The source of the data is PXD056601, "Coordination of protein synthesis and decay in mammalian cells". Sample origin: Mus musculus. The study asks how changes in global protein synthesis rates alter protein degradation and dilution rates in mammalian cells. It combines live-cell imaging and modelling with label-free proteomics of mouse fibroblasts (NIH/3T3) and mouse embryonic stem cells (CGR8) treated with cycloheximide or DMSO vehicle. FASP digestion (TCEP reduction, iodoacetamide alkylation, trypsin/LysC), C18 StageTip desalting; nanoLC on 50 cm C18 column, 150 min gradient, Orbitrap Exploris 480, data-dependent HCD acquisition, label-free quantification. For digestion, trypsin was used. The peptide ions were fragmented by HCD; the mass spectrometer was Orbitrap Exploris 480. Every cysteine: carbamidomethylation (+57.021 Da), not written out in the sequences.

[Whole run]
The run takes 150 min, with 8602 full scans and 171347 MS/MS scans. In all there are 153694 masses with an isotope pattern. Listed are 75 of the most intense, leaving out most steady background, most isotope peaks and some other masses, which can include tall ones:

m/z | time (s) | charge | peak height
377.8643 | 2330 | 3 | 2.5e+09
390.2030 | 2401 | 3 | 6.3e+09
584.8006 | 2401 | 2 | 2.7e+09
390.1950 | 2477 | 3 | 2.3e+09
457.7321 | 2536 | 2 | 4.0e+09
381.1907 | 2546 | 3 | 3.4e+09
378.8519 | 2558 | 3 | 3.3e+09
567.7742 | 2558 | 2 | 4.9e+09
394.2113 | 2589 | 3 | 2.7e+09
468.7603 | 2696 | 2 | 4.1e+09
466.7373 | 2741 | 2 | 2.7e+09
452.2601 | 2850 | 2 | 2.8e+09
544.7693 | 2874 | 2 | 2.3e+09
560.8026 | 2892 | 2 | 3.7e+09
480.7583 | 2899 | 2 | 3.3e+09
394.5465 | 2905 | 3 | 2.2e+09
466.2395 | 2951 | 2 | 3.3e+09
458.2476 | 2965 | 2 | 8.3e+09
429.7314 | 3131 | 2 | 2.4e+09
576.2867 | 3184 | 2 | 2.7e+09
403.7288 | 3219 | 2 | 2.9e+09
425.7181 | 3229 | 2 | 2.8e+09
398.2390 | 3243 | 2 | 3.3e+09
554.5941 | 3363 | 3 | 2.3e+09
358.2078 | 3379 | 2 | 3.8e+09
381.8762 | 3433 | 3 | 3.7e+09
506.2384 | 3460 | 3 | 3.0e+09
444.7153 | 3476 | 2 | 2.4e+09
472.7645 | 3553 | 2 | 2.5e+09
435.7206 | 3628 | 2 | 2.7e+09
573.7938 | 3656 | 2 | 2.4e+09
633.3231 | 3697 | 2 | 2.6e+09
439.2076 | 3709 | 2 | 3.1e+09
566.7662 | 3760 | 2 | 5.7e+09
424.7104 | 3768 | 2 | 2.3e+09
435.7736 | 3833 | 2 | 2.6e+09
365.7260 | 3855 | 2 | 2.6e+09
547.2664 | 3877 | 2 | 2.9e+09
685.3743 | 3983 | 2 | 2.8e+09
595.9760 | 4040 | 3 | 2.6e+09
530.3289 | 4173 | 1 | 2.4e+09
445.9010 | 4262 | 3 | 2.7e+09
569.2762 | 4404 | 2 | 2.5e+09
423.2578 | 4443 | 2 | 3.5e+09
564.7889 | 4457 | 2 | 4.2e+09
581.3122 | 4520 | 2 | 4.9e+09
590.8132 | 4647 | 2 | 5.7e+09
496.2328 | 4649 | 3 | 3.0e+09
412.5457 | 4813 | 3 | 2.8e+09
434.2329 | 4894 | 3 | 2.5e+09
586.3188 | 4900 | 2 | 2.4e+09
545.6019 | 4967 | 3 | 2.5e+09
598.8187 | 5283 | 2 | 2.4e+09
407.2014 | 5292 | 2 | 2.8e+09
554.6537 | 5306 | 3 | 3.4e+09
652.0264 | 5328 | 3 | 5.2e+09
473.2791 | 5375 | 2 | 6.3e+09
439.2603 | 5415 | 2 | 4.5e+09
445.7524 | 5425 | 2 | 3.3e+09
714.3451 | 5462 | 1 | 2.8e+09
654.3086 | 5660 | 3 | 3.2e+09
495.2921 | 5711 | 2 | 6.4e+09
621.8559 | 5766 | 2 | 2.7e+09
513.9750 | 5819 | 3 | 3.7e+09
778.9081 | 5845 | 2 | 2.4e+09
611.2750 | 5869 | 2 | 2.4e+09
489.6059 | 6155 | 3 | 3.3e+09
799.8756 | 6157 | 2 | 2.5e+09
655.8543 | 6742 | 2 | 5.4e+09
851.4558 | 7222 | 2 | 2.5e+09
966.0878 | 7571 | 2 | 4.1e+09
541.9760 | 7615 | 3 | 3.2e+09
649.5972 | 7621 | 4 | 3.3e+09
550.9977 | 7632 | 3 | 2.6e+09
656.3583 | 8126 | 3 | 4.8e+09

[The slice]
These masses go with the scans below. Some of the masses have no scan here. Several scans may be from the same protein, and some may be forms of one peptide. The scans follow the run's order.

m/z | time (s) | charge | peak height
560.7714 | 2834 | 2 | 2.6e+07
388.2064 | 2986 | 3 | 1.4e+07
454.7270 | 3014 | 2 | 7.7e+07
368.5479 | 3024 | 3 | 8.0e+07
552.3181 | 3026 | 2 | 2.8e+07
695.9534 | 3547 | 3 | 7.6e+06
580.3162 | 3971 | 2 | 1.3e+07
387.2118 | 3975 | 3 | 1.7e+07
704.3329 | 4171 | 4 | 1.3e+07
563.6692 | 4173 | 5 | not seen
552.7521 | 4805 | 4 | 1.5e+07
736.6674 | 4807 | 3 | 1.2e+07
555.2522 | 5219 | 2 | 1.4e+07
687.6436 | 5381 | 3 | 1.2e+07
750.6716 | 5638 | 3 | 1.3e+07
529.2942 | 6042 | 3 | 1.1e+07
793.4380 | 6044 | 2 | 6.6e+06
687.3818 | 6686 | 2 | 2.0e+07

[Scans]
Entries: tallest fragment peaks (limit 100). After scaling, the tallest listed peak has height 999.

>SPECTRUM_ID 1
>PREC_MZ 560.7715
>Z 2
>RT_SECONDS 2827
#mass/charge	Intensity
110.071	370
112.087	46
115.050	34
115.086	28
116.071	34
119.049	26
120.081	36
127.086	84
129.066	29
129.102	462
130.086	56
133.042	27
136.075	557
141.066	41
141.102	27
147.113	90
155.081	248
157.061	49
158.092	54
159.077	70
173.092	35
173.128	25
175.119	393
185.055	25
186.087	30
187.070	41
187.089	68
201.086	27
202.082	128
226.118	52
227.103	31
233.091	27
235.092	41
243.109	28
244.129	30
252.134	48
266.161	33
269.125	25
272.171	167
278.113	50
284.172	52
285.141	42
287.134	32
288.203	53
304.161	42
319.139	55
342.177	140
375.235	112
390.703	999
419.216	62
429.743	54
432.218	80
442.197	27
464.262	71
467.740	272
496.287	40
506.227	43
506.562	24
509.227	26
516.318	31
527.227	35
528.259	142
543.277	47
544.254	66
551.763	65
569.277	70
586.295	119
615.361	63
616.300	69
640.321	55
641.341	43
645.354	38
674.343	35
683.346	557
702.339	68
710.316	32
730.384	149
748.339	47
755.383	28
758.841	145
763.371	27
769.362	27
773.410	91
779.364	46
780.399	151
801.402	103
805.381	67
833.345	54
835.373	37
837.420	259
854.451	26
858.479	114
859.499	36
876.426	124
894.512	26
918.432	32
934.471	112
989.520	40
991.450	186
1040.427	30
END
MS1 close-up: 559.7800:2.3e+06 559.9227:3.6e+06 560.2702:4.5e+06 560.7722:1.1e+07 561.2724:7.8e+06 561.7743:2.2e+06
Call: GEPGPPGPAGER - 99%
Fragment assignments: 175.119 y1; 304.161 y2; 432.218 y4; 586.295 y6; 683.346 y7; 342.177 y7^2+; 780.399 y8; 390.703 y8^2+; 837.420 y9; 419.216 y9^2+; 934.471 y10; 467.740 y10^2+; 187.070 b2; 158.092 y1-17; 287.134 y2-17; 285.141 y6-17^2+; 763.371 y8-17; 159.077 a2; 551.763 precursor-18^2+; 226.118 GPA internal; 252.134 PGP internal; 112.087 R-17 immonium

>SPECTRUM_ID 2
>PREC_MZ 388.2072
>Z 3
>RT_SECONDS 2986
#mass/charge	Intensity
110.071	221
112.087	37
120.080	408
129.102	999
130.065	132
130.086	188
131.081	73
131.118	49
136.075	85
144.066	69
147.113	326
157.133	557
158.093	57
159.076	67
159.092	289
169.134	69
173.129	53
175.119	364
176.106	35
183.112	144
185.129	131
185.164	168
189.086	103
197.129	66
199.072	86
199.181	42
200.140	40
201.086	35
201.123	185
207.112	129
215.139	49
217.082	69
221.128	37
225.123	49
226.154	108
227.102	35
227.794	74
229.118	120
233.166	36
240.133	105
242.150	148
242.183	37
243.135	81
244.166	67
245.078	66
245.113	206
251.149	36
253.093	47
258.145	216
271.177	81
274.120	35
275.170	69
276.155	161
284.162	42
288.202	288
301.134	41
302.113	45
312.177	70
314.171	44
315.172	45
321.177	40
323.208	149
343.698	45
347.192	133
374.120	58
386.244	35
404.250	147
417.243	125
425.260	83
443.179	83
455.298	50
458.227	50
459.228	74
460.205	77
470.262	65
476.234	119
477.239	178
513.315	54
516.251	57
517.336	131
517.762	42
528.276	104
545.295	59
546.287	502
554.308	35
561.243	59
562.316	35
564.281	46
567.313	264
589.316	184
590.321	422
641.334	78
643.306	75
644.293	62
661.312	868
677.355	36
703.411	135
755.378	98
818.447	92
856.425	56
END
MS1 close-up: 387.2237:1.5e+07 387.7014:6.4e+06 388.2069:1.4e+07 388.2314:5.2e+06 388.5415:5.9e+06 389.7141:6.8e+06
Call: KDTDWLKEK - 99%
Fragment assignments: 147.113 y1; 276.155 y2; 404.250 y3; 517.336 y4; 703.411 y5; 818.447 y6; 517.762 y8^2+; 460.205 b4; 129.102 y1-18; 130.086 y1-17; 258.145 y2-18; 386.244 y3-18; 343.698 y5-17^2+; 227.102 b2-17; 443.179 b4-17; 159.092 W immonium
Looks chimeric with: ASFTNSELHR/3 at m/z 387.86, with 159.076 b2; 175.119 y1; 312.177 y2; 425.260 y3; 554.308 y4; 641.334 y5; 755.378 y6; 856.425 y7

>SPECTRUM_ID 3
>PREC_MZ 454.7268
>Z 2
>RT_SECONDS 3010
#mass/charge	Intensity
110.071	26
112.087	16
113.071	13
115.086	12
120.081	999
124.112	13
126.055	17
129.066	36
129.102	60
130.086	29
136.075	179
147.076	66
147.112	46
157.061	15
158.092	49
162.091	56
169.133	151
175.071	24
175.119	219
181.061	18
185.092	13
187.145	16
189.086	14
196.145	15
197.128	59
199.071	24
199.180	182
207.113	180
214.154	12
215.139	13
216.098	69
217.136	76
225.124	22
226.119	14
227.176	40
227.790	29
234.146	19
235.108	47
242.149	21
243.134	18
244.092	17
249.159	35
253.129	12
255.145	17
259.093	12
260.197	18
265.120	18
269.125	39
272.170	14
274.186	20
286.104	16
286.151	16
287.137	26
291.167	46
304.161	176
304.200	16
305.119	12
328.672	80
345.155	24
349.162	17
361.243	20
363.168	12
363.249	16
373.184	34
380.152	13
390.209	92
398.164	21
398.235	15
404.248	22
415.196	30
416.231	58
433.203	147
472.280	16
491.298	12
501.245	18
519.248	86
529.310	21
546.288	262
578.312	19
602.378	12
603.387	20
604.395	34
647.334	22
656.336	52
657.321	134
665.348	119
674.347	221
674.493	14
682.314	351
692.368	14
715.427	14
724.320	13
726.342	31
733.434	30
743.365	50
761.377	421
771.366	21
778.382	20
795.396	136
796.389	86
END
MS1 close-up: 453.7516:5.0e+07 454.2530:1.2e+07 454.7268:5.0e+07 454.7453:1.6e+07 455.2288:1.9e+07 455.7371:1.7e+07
Call: FSQLEER - 99%
Fragment assignments: 175.119 y1; 304.161 y2; 433.203 y3; 546.288 y4; 674.347 y5; 761.377 y6; 235.108 b2; 363.168 b3; 158.092 y1-17; 286.151 y2-18; 287.137 y2-17; 415.196 y3-18; 656.336 y5-18; 657.321 y5-17; 328.672 y5-18^2+; 743.365 y6-18; 345.155 b3-18; 207.113 a2; 214.154 QL-28 internal; 215.139 LE-28 internal; 216.098 SQ internal; 225.124 LE-18 internal; 242.149 QL internal; 243.134 LE internal; 259.093 EE internal; 112.087 R-17 immonium; 120.081 F immonium

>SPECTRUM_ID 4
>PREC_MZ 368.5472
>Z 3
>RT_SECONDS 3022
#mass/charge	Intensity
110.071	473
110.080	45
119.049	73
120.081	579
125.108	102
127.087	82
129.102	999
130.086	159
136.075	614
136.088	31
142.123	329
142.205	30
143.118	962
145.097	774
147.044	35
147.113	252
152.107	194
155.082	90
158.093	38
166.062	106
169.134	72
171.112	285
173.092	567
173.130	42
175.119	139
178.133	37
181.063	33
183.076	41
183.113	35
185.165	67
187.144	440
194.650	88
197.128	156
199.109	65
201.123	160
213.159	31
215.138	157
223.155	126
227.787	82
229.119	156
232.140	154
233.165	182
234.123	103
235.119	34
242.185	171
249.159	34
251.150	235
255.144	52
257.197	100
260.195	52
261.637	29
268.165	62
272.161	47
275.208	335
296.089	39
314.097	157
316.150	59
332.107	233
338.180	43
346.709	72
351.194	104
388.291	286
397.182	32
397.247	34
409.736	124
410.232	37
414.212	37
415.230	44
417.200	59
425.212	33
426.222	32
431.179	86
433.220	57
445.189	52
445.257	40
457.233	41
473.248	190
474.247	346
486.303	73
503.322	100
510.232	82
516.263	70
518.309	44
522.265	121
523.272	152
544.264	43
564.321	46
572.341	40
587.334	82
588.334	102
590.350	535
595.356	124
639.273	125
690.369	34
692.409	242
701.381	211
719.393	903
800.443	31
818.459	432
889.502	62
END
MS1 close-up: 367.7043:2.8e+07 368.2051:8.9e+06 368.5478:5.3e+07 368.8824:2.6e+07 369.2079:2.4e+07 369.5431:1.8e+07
Call: LTAVESDLKK - 99%
Fragment assignments: 147.113 y1; 275.208 y2; 388.291 y3; 194.650 y3^2+; 503.322 y4; 590.350 y5; 719.393 y6; 818.459 y7; 409.736 y7^2+; 889.502 y8; 445.257 y8^2+; 215.138 b2; 129.102 y1-18; 130.086 y1-17; 257.197 y2-18; 572.341 y5-18; 701.381 y6-18; 351.194 y6-18^2+; 800.443 y7-18; 197.128 b2-18; 268.165 b3-18; 187.144 a2; 272.161 TAV internal; 314.097 ESD-18 internal; 316.150 VES internal; 332.107 ESD internal; 431.179 VESD internal; 445.189 ESDL internal

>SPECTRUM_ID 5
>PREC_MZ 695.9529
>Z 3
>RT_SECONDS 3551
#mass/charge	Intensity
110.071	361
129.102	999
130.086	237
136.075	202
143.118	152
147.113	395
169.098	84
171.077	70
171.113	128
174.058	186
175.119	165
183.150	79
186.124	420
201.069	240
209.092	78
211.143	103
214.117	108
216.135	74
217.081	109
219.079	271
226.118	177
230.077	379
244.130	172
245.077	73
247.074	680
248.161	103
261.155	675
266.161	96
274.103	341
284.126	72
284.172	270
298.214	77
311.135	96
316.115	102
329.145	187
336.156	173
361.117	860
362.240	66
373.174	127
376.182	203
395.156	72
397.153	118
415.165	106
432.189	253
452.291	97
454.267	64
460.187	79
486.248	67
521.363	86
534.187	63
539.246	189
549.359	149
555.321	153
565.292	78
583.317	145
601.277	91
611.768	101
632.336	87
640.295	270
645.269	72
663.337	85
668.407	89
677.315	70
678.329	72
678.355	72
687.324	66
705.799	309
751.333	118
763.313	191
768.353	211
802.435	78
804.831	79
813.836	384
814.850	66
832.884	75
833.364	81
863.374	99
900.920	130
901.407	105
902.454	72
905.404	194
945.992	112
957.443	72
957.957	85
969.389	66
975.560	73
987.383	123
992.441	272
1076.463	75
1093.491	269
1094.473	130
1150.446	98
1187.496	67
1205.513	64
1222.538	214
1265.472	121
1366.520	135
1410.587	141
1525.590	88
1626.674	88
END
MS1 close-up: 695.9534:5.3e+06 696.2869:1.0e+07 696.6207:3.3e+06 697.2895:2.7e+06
Call: MDNVTDGMETSHQTYDNK - 99%
Fragment assignments: 147.113 y1; 261.155 y2; 376.182 y3; 539.246 y4; 640.295 y5; 768.353 y6; 905.404 y7; 992.441 y8; 1093.491 y9; 1222.538 y10; 611.768 y10^2+; 1410.587 y12; 705.799 y12^2+; 763.313 y13^2+; 1626.674 y14; 813.836 y14^2+; 863.374 y15^2+; 247.074 b2; 361.117 b3; 460.187 b4; 129.102 y1-18; 130.086 y1-17; 244.130 y2-17; 1076.463 y9-17; 1205.513 y10-17; 804.831 y14-18^2+; 969.389 y17-17^2+; 219.079 a2; 432.189 a4; 186.124 NV-28 internal; 214.117 NV internal; 217.081 TD internal; 230.077 DN internal; 274.103 TDG internal; 329.145 DNV internal; 373.174 VTDG internal; 110.071 H immonium; 136.075 Y immonium

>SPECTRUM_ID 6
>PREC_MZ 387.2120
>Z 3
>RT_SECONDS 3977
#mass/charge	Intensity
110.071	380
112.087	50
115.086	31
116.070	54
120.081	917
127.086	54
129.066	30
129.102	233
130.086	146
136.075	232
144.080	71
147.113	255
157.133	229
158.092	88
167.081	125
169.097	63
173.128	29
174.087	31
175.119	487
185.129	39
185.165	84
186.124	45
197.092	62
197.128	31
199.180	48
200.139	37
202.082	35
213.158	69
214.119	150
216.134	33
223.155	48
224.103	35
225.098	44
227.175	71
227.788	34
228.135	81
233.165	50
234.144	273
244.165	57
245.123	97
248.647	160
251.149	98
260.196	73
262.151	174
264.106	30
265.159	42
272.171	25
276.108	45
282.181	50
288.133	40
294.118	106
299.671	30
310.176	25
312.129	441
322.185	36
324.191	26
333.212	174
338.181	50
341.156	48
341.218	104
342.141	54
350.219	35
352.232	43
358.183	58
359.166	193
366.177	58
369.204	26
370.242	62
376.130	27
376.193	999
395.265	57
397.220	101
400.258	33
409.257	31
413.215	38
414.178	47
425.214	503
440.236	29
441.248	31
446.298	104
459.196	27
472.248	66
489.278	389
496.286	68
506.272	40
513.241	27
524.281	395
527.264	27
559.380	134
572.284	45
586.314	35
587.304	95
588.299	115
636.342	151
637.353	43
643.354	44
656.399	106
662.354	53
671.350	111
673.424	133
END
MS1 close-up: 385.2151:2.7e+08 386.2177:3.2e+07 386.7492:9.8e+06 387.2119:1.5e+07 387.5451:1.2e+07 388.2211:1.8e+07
Call: SSHLVFINSR - 99%
Fragment assignments: 175.119 y1; 262.151 y2; 376.193 y3; 489.278 y4; 636.342 y5; 312.129 b3; 425.214 b4; 524.281 b5; 671.350 b6; 158.092 y1-17; 245.123 y2-17; 358.183 y3-18; 359.166 y3-17; 472.248 y4-17; 294.118 b3-18; 506.272 b5-18; 397.220 a4; 496.286 a5; 643.354 a6; 174.087 NS-28 internal; 185.165 LV-28 internal; 200.139 IN-28 internal; 202.082 NS internal; 213.158 LV internal; 223.155 HL-28 internal; 225.098 SH internal; 228.135 IN internal; 251.149 HL internal; 338.181 SHL internal; 350.219 HLV internal; 110.071 H immonium; 112.087 R-17 immonium; 120.081 F immonium
Looks chimeric with: VNLLVSK/2 at m/z 386.75, with 147.113 y1; 214.119 b2; 234.144 y2; 333.212 y3; 446.298 y4; 559.380 y5; 673.424 y6

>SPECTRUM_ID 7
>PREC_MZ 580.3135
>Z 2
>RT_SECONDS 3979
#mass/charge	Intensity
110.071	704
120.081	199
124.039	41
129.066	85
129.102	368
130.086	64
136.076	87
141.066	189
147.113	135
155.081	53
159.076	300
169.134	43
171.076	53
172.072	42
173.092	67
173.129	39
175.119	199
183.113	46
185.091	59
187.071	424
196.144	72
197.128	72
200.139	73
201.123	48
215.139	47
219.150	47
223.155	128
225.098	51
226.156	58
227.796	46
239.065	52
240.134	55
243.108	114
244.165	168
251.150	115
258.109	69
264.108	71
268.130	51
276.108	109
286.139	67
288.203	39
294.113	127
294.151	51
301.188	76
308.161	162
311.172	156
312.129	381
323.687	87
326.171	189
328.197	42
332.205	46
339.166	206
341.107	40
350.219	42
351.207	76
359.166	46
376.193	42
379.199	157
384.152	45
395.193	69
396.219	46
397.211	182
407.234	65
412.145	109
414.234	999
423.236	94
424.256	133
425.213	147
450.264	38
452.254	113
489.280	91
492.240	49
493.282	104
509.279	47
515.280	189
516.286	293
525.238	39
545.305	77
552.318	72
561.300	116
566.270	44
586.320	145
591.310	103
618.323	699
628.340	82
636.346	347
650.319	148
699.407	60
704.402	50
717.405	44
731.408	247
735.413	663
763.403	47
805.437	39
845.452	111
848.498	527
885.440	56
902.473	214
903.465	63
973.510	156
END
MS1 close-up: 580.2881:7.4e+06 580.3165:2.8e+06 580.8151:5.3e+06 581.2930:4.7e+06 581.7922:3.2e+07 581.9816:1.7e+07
The same neutral mass as scan 6, in a different charge state and at about the same time. The peaks in common include that scan's b3, b4, y1, y3, y4 and y5.
Call: SSHLVFINSR - 99%
Fragment assignments: 175.119 y1; 376.193 y3; 489.280 y4; 636.346 y5; 735.413 y6; 848.498 y7; 493.282 y8^2+; 312.129 b3; 425.213 b4; 359.166 y3-17; 717.405 y6-18; 350.219 HLV internal; 110.071 H immonium; 120.081 F immonium

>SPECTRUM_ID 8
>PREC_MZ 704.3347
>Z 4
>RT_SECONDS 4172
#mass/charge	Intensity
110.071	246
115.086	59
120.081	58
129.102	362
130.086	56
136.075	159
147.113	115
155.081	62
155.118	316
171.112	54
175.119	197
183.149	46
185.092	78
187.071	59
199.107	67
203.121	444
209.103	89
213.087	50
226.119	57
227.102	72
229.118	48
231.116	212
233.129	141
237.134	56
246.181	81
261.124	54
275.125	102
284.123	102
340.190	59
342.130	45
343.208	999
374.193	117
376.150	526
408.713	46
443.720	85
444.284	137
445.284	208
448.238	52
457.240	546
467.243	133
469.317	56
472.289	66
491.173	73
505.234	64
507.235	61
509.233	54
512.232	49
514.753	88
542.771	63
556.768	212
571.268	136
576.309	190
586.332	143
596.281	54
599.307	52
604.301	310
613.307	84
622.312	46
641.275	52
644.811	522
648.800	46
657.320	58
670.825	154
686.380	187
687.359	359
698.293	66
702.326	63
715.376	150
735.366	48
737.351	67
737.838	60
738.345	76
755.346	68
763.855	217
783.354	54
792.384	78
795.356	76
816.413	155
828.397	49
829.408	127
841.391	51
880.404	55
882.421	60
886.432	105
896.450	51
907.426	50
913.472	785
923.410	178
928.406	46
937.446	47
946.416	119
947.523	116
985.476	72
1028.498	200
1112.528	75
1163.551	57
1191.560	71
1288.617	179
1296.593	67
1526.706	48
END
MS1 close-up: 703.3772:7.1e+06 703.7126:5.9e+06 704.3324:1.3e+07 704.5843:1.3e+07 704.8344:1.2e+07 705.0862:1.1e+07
Call: VMVHHPQGPELDADPYDPTEKDPAR - 99%
Fragment assignments: 175.119 y1; 343.208 y3; 586.332 y5; 715.376 y6; 816.413 y7; 408.713 y7^2+; 913.472 y8; 457.240 y8^2+; 1028.498 y9; 514.753 y9^2+; 1191.560 y10; 596.281 y10^2+; 1288.617 y11; 644.811 y11^2+; 702.326 y12^2+; 737.838 y13^2+; 795.356 y14^2+; 783.354 y21^3+; 231.116 b2; 467.243 b4; 604.301 b5; 829.408 b7; 886.432 b8; 443.720 b8^2+; 1112.528 b10; 556.768 b10^2+; 613.307 b11^2+; 670.825 b12^2+; 1526.706 b14; 763.855 b14^2+; 896.450 y8-17; 448.238 y8-18^2+; 755.346 b14-17^2+; 203.121 a2; 576.309 a5; 155.081 GP internal; 171.112 PT-28 internal; 185.092 DP-28 internal; 187.071 DA internal; 199.107 PT internal; 213.087 DP internal; 226.119 PQ internal; 227.102 PE internal; 229.118 LD internal; 233.129 PY-28 internal; 237.134 VH internal; 261.124 PY internal; 275.125 HH internal; 284.123 GPE internal; 374.193 VHH internal; 376.150 DPY internal; 491.173 DPYD internal; 505.234 MVHH internal; 509.233 PQGPE internal; 571.268 PTEKD internal; 641.275 PELDAD internal; 110.071 H immonium; 136.075 Y immonium; 738.345 y13^2+ M+1

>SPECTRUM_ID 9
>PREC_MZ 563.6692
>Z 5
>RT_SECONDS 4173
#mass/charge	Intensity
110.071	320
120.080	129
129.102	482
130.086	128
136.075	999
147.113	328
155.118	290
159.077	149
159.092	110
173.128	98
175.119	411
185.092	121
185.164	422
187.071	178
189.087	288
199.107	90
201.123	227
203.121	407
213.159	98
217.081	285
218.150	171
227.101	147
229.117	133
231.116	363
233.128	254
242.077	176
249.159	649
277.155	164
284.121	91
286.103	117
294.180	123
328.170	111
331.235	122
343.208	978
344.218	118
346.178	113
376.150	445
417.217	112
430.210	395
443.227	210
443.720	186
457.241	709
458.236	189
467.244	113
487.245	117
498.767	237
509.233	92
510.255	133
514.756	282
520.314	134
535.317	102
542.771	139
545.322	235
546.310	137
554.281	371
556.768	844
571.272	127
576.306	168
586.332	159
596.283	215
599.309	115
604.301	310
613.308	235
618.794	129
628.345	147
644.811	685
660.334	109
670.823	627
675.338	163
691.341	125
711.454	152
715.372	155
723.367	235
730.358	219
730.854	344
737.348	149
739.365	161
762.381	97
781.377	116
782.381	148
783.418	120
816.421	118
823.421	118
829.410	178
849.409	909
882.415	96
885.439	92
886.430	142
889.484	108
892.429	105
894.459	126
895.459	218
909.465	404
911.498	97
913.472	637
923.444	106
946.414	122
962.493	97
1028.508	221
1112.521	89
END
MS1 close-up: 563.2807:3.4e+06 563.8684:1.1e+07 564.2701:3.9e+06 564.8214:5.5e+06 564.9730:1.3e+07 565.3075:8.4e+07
The same neutral mass as scan 8, in a different charge state and at about the same time. The peaks in common include that scan's y6, y7, y8, y8^2+, y9, y9^2+, y10^2+ and y11^2+.
Call: VMVHHPQGPELDADPYDPTEKDPAR - 99%
Fragment assignments: 175.119 y1; 343.208 y3; 458.236 y4; 586.332 y5; 715.372 y6; 816.421 y7; 913.472 y8; 457.241 y8^2+; 1028.508 y9; 514.756 y9^2+; 596.283 y10^2+; 644.811 y11^2+; 430.210 y11^3+; 231.116 b2; 467.244 b4; 604.301 b5; 829.410 b7; 886.430 b8; 443.720 b8^2+; 1112.521 b10; 556.768 b10^2+; 613.308 b11^2+; 670.823 b12^2+; 895.459 y8-18; 203.121 a2; 576.306 a5; 159.077 DA-28 internal; 187.071 DA internal; 199.107 PT internal; 201.123 LD-28 internal; 227.101 PE internal; 229.117 LD internal; 284.121 GPE internal; 376.150 DPY internal; 509.233 PQGPE internal; 571.272 PTEKD internal; 110.071 H immonium; 136.075 Y immonium

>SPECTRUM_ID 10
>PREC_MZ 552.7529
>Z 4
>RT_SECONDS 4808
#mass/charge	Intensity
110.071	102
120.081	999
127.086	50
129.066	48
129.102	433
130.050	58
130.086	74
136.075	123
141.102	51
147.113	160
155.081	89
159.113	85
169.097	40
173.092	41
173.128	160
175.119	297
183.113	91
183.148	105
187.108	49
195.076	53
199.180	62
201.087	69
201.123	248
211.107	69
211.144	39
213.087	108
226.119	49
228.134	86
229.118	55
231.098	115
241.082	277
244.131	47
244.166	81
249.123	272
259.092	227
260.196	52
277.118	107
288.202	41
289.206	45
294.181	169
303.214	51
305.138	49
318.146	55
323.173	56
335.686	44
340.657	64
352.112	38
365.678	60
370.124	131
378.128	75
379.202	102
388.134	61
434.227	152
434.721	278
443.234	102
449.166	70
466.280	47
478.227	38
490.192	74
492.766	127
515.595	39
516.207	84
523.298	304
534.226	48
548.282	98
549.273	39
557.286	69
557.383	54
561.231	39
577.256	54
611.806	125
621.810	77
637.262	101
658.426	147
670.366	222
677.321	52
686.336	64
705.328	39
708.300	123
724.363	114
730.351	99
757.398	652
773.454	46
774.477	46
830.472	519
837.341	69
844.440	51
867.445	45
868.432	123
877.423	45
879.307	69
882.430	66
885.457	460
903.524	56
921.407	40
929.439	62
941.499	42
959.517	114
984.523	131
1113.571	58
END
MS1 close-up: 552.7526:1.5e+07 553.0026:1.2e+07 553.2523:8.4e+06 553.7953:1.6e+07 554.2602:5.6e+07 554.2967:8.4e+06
Call: MKDDFAEEEEVQSFGYKR - 99%
Fragment assignments: 175.119 y1; 303.214 y2; 466.280 y3; 523.298 y4; 670.366 y5; 335.686 y5^2+; 757.398 y6; 379.202 y6^2+; 885.457 y7; 443.234 y7^2+; 984.523 y8; 492.766 y8^2+; 1113.571 y9; 557.286 y9^2+; 621.810 y10^2+; 686.336 y11^2+; 490.192 b4; 637.262 b5; 708.300 b6; 837.341 b7; 867.445 y7-18; 868.432 y7-17; 434.227 y7-18^2+; 434.721 y7-17^2+; 548.282 y9-18^2+; 677.321 y11-18^2+; 173.092 AE-28 internal; 201.087 AE internal; 201.123 EV-28 internal; 211.107 EV-18 internal; 228.134 VQ internal; 229.118 EV internal; 231.098 EE-28 internal; 241.082 EE-18 internal; 244.131 KD internal; 259.092 EE internal; 370.124 EEE-18 internal; 378.128 DDF internal; 388.134 EEE internal; 449.166 DDFA internal; 120.081 F immonium; 136.075 Y immonium

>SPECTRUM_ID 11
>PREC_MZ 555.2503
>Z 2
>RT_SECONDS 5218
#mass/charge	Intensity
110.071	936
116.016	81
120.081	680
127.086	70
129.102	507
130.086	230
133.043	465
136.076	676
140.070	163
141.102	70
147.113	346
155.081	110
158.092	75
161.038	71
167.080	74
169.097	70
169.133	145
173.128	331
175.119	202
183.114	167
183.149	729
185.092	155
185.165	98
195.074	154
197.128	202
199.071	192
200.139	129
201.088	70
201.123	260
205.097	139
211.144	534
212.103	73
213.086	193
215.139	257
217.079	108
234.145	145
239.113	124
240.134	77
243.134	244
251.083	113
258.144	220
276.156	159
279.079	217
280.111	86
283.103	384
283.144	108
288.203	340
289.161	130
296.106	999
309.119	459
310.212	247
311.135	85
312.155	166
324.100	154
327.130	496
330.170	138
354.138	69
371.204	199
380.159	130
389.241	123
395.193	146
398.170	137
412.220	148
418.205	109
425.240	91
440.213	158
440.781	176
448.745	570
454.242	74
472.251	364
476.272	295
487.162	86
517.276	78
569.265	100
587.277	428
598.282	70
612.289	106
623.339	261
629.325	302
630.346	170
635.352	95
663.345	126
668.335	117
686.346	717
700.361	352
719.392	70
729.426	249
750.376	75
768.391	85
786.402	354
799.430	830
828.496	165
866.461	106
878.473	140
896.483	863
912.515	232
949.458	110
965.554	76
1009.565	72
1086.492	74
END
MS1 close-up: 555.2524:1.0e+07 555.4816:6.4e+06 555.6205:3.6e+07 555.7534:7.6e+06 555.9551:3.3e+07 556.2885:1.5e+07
Call: CYYFSLEK - 99%
Fragment assignments: 147.113 y1; 276.156 y2; 389.241 y3; 476.272 y4; 623.339 y5; 786.402 y6; 949.458 y7; 324.100 b2; 487.162 b3; 129.102 y1-18; 130.086 y1-17; 258.144 y2-18; 768.391 y6-18; 133.043 a1; 296.106 a2; 380.159 YFS-18 internal; 398.170 YFS internal; 120.081 F immonium; 136.076 Y immonium
Looks chimeric with: VPLVAPEDLR/2 at m/z 554.82, with 175.119 y1; 197.128 b2; 288.203 y2; 310.212 b3; 629.325 y5; 700.361 y6; 799.430 y7; 912.515 y8; 1009.565 y9

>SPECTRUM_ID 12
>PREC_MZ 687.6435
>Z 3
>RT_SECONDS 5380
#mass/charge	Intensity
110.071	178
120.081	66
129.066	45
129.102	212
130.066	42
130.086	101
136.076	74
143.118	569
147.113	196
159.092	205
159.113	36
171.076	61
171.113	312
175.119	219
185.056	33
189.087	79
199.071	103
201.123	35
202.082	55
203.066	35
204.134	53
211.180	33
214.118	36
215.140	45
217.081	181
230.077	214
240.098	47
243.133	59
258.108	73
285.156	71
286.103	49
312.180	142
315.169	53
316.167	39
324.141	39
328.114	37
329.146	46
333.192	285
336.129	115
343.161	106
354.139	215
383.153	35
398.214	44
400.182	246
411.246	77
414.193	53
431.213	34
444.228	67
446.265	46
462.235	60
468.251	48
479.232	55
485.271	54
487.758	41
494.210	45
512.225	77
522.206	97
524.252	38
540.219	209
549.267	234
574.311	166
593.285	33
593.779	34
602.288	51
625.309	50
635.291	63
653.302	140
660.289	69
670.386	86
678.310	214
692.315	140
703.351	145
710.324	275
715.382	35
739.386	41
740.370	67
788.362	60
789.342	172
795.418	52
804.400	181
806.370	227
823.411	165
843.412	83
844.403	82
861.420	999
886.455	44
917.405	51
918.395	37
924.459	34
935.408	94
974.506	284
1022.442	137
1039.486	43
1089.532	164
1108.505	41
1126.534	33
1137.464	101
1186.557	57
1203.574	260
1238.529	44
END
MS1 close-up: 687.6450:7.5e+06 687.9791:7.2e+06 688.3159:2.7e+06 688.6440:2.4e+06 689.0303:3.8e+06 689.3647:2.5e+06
Call: ESHWIGLTDSEQESEWK - 99%
Fragment assignments: 147.113 y1; 333.192 y2; 462.235 y3; 549.267 y4; 678.310 y5; 806.370 y6; 935.408 y7; 1022.442 y8; 1137.464 y9; 1238.529 y10; 217.081 b2; 354.139 b3; 540.219 b4; 653.302 b5; 710.324 b6; 823.411 b7; 924.459 b8; 1039.486 b9; 692.315 b12^2+; 129.102 y1-18; 130.086 y1-17; 316.167 y2-17; 444.228 y3-18; 788.362 y6-18; 789.342 y6-17; 917.405 y7-18; 918.395 y7-17; 199.071 b2-18; 336.129 b3-18; 522.206 b4-18; 635.291 b5-18; 1108.505 b10-18; 189.087 a2; 512.225 a4; 625.309 a5; 795.418 a7; 143.118 IG-28 internal; 171.113 IG internal; 185.056 DS-18 internal; 203.066 DS internal; 215.140 LT internal; 240.098 EQ-18 internal; 258.108 EQ internal; 110.071 H immonium; 159.092 W immonium

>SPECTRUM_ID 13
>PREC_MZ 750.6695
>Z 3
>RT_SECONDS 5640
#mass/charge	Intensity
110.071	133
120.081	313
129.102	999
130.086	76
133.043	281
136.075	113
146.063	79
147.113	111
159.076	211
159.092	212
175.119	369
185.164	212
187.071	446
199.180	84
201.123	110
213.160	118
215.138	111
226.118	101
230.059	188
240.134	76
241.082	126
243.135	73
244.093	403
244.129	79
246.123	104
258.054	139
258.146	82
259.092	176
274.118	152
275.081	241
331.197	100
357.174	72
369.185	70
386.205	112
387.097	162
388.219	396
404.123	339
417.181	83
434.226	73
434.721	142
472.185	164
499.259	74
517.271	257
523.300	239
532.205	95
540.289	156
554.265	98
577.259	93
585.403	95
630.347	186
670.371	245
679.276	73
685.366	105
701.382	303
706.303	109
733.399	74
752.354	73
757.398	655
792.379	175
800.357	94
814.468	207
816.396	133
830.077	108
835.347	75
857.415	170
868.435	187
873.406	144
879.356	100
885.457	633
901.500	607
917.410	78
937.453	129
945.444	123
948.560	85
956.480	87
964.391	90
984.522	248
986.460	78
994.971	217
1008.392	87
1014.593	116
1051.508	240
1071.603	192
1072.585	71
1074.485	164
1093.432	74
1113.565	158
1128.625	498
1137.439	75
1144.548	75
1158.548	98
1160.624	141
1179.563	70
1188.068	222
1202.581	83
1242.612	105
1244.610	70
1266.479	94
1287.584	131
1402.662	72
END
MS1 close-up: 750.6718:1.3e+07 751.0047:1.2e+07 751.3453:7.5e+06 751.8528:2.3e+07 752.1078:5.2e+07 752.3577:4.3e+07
Compared with scan 10, the neutral mass is about 42.00 Da heavier. Shared peaks include that scan's y1, y4, y5, y6, y7, y8 and y9. Shifted by that mass: that scan's b4 to 532.205, b5 to 679.276, b7 to 879.356.
Call: (ac)-MKDDFAEEEEVQSFGYKR - 99%
Fragment assignments: 175.119 y1; 523.300 y4; 670.371 y5; 757.398 y6; 885.457 y7; 984.522 y8; 1113.565 y9; 1242.612 y10; 917.410 y15^2+; 417.181 b3; 532.205 b4; 679.276 b5; 879.356 b7; 1008.392 b8; 1137.439 b9; 1266.479 b10; 868.435 y7-17; 434.226 y7-18^2+; 434.721 y7-17^2+; 146.063 a1; 357.174 EVQ internal; 120.081 F immonium; 136.075 Y immonium
Looks chimeric with: DAGEGGLSLAIEGPSK/2 at m/z 750.88, with 147.113 y1; 187.071 b2; 244.093 b3; 331.197 y3; 388.219 y4; 630.347 y6; 701.382 y7; 814.468 y8; 901.500 y9; 1071.603 y11; 1128.625 y12

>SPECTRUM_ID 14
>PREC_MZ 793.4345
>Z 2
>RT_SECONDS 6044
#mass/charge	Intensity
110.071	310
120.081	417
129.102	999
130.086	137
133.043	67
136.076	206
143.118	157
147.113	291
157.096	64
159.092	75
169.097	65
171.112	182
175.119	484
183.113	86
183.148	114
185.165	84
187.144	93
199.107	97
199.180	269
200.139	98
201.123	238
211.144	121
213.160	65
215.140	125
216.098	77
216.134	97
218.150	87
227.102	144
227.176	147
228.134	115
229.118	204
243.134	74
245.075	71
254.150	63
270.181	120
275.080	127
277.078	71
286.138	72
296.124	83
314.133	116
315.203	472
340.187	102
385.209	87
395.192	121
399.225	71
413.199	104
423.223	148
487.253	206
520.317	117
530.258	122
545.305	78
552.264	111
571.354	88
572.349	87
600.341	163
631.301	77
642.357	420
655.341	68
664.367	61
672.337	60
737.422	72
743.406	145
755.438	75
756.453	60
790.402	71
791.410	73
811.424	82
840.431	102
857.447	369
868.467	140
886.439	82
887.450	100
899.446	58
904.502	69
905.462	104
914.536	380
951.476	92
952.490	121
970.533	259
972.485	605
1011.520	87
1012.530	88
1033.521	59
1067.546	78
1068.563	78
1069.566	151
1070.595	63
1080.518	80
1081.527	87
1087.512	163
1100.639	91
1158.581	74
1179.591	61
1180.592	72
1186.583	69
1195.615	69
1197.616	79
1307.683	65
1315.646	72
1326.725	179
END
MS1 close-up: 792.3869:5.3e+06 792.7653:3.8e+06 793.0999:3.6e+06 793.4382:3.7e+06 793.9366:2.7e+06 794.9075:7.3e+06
Call: KMPESVPLEFIPAK - 99%
Fragment assignments: 147.113 y1; 218.150 y2; 315.203 y3; 914.536 y8; 1100.639 y10; 1326.725 y12; 672.337 b6; 1011.520 b9; 1158.581 b10; 129.102 y1-18; 130.086 y1-17; 200.139 y2-18; 201.123 y2-17; 120.081 F immonium; 1012.530 b9 M+1
Looks chimeric with: LLSKEPSPPIDEVINTPGVVDR/3 at m/z 792.43, with 175.119 y1; 227.176 b2; 545.305 y5; 642.357 y6; 743.406 y7; 857.447 y8; 970.533 y9

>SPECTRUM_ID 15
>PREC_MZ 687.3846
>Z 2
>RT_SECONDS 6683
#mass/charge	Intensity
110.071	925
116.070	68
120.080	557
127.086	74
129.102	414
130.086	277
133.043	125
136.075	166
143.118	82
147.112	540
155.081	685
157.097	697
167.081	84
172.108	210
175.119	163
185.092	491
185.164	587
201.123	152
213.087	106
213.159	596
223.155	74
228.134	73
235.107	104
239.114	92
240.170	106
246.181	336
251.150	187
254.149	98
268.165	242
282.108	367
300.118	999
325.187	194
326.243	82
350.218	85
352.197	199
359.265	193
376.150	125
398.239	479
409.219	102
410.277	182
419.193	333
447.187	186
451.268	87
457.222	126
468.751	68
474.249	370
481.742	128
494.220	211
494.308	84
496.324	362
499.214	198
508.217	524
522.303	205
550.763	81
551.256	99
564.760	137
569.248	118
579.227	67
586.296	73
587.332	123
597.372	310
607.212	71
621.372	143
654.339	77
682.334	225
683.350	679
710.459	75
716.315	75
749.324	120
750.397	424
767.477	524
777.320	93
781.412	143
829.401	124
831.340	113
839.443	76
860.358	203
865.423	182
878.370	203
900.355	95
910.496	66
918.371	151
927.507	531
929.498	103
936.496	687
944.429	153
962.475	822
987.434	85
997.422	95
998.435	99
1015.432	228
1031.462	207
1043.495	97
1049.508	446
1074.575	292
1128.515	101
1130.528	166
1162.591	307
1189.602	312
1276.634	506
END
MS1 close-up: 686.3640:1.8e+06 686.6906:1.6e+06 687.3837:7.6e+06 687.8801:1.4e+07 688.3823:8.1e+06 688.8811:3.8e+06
Call: GLPGLPGVPGMPGPK - 90%
Fragment assignments: 147.112 y1; 398.239 y4; 586.296 y6; 683.350 y7; 839.443 y9; 936.496 y10; 468.751 y10^2+; 268.165 b3; 325.187 b4; 129.102 y1-18; 130.086 y1-17; 143.118 a2; 240.170 a3

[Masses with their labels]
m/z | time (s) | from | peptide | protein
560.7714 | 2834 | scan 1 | GEPGPPGPAGER | Colec12
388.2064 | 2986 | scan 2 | KDTDWLKEK | Colec12
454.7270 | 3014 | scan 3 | FSQLEER | Colec12
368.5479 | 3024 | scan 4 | LTAVESDLKK | Colec12
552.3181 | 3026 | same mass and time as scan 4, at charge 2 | LTAVESDLKK | Colec12
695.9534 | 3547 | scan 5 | MDNVTDGMETSHQTYDNK | Colec12
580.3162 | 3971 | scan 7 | SSHLVFINSR | Colec12
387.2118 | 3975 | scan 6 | SSHLVFINSR | Colec12
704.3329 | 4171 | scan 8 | VMVHHPQGPELDADPYDPTEKDPAR | a variant or close relative of Noc4l
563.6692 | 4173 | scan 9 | VMVHHPQGPELDADPYDPTEKDPAR | a variant or close relative of Noc4l
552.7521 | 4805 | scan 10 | MKDDFAEEEEVQSFGYKR | Colec12
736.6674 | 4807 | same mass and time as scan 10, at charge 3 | MKDDFAEEEEVQSFGYKR | Colec12
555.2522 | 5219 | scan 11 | CYYFSLEK | Colec12
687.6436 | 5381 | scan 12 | ESHWIGLTDSEQESEWK | Colec12
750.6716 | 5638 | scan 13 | (ac)-MKDDFAEEEEVQSFGYKR | Colec12
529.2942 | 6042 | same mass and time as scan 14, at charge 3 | KMPESVPLEFIPAK | Noc4l
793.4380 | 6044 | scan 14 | KMPESVPLEFIPAK | Noc4l
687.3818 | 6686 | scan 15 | GLPGLPGVPGMPGPK | Colec12

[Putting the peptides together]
- Scans 1, 2, 3, 4, 5, 6, 7, 10, 11, 12, 13 and 15: 10 peptides of Collectin-12 (Colec12, Q8K4Q8). These scans cover residues 1-18, 65-92, 253-261, 329-335, 473-484, 563-577, 618-625, 639-648 and 662-678 of its 742 residues.
- Scans 8, 9 and 14: 2 peptides of Nucleolar complex protein 4 homolog (Noc4l, Q8BHY2) or of its close relatives.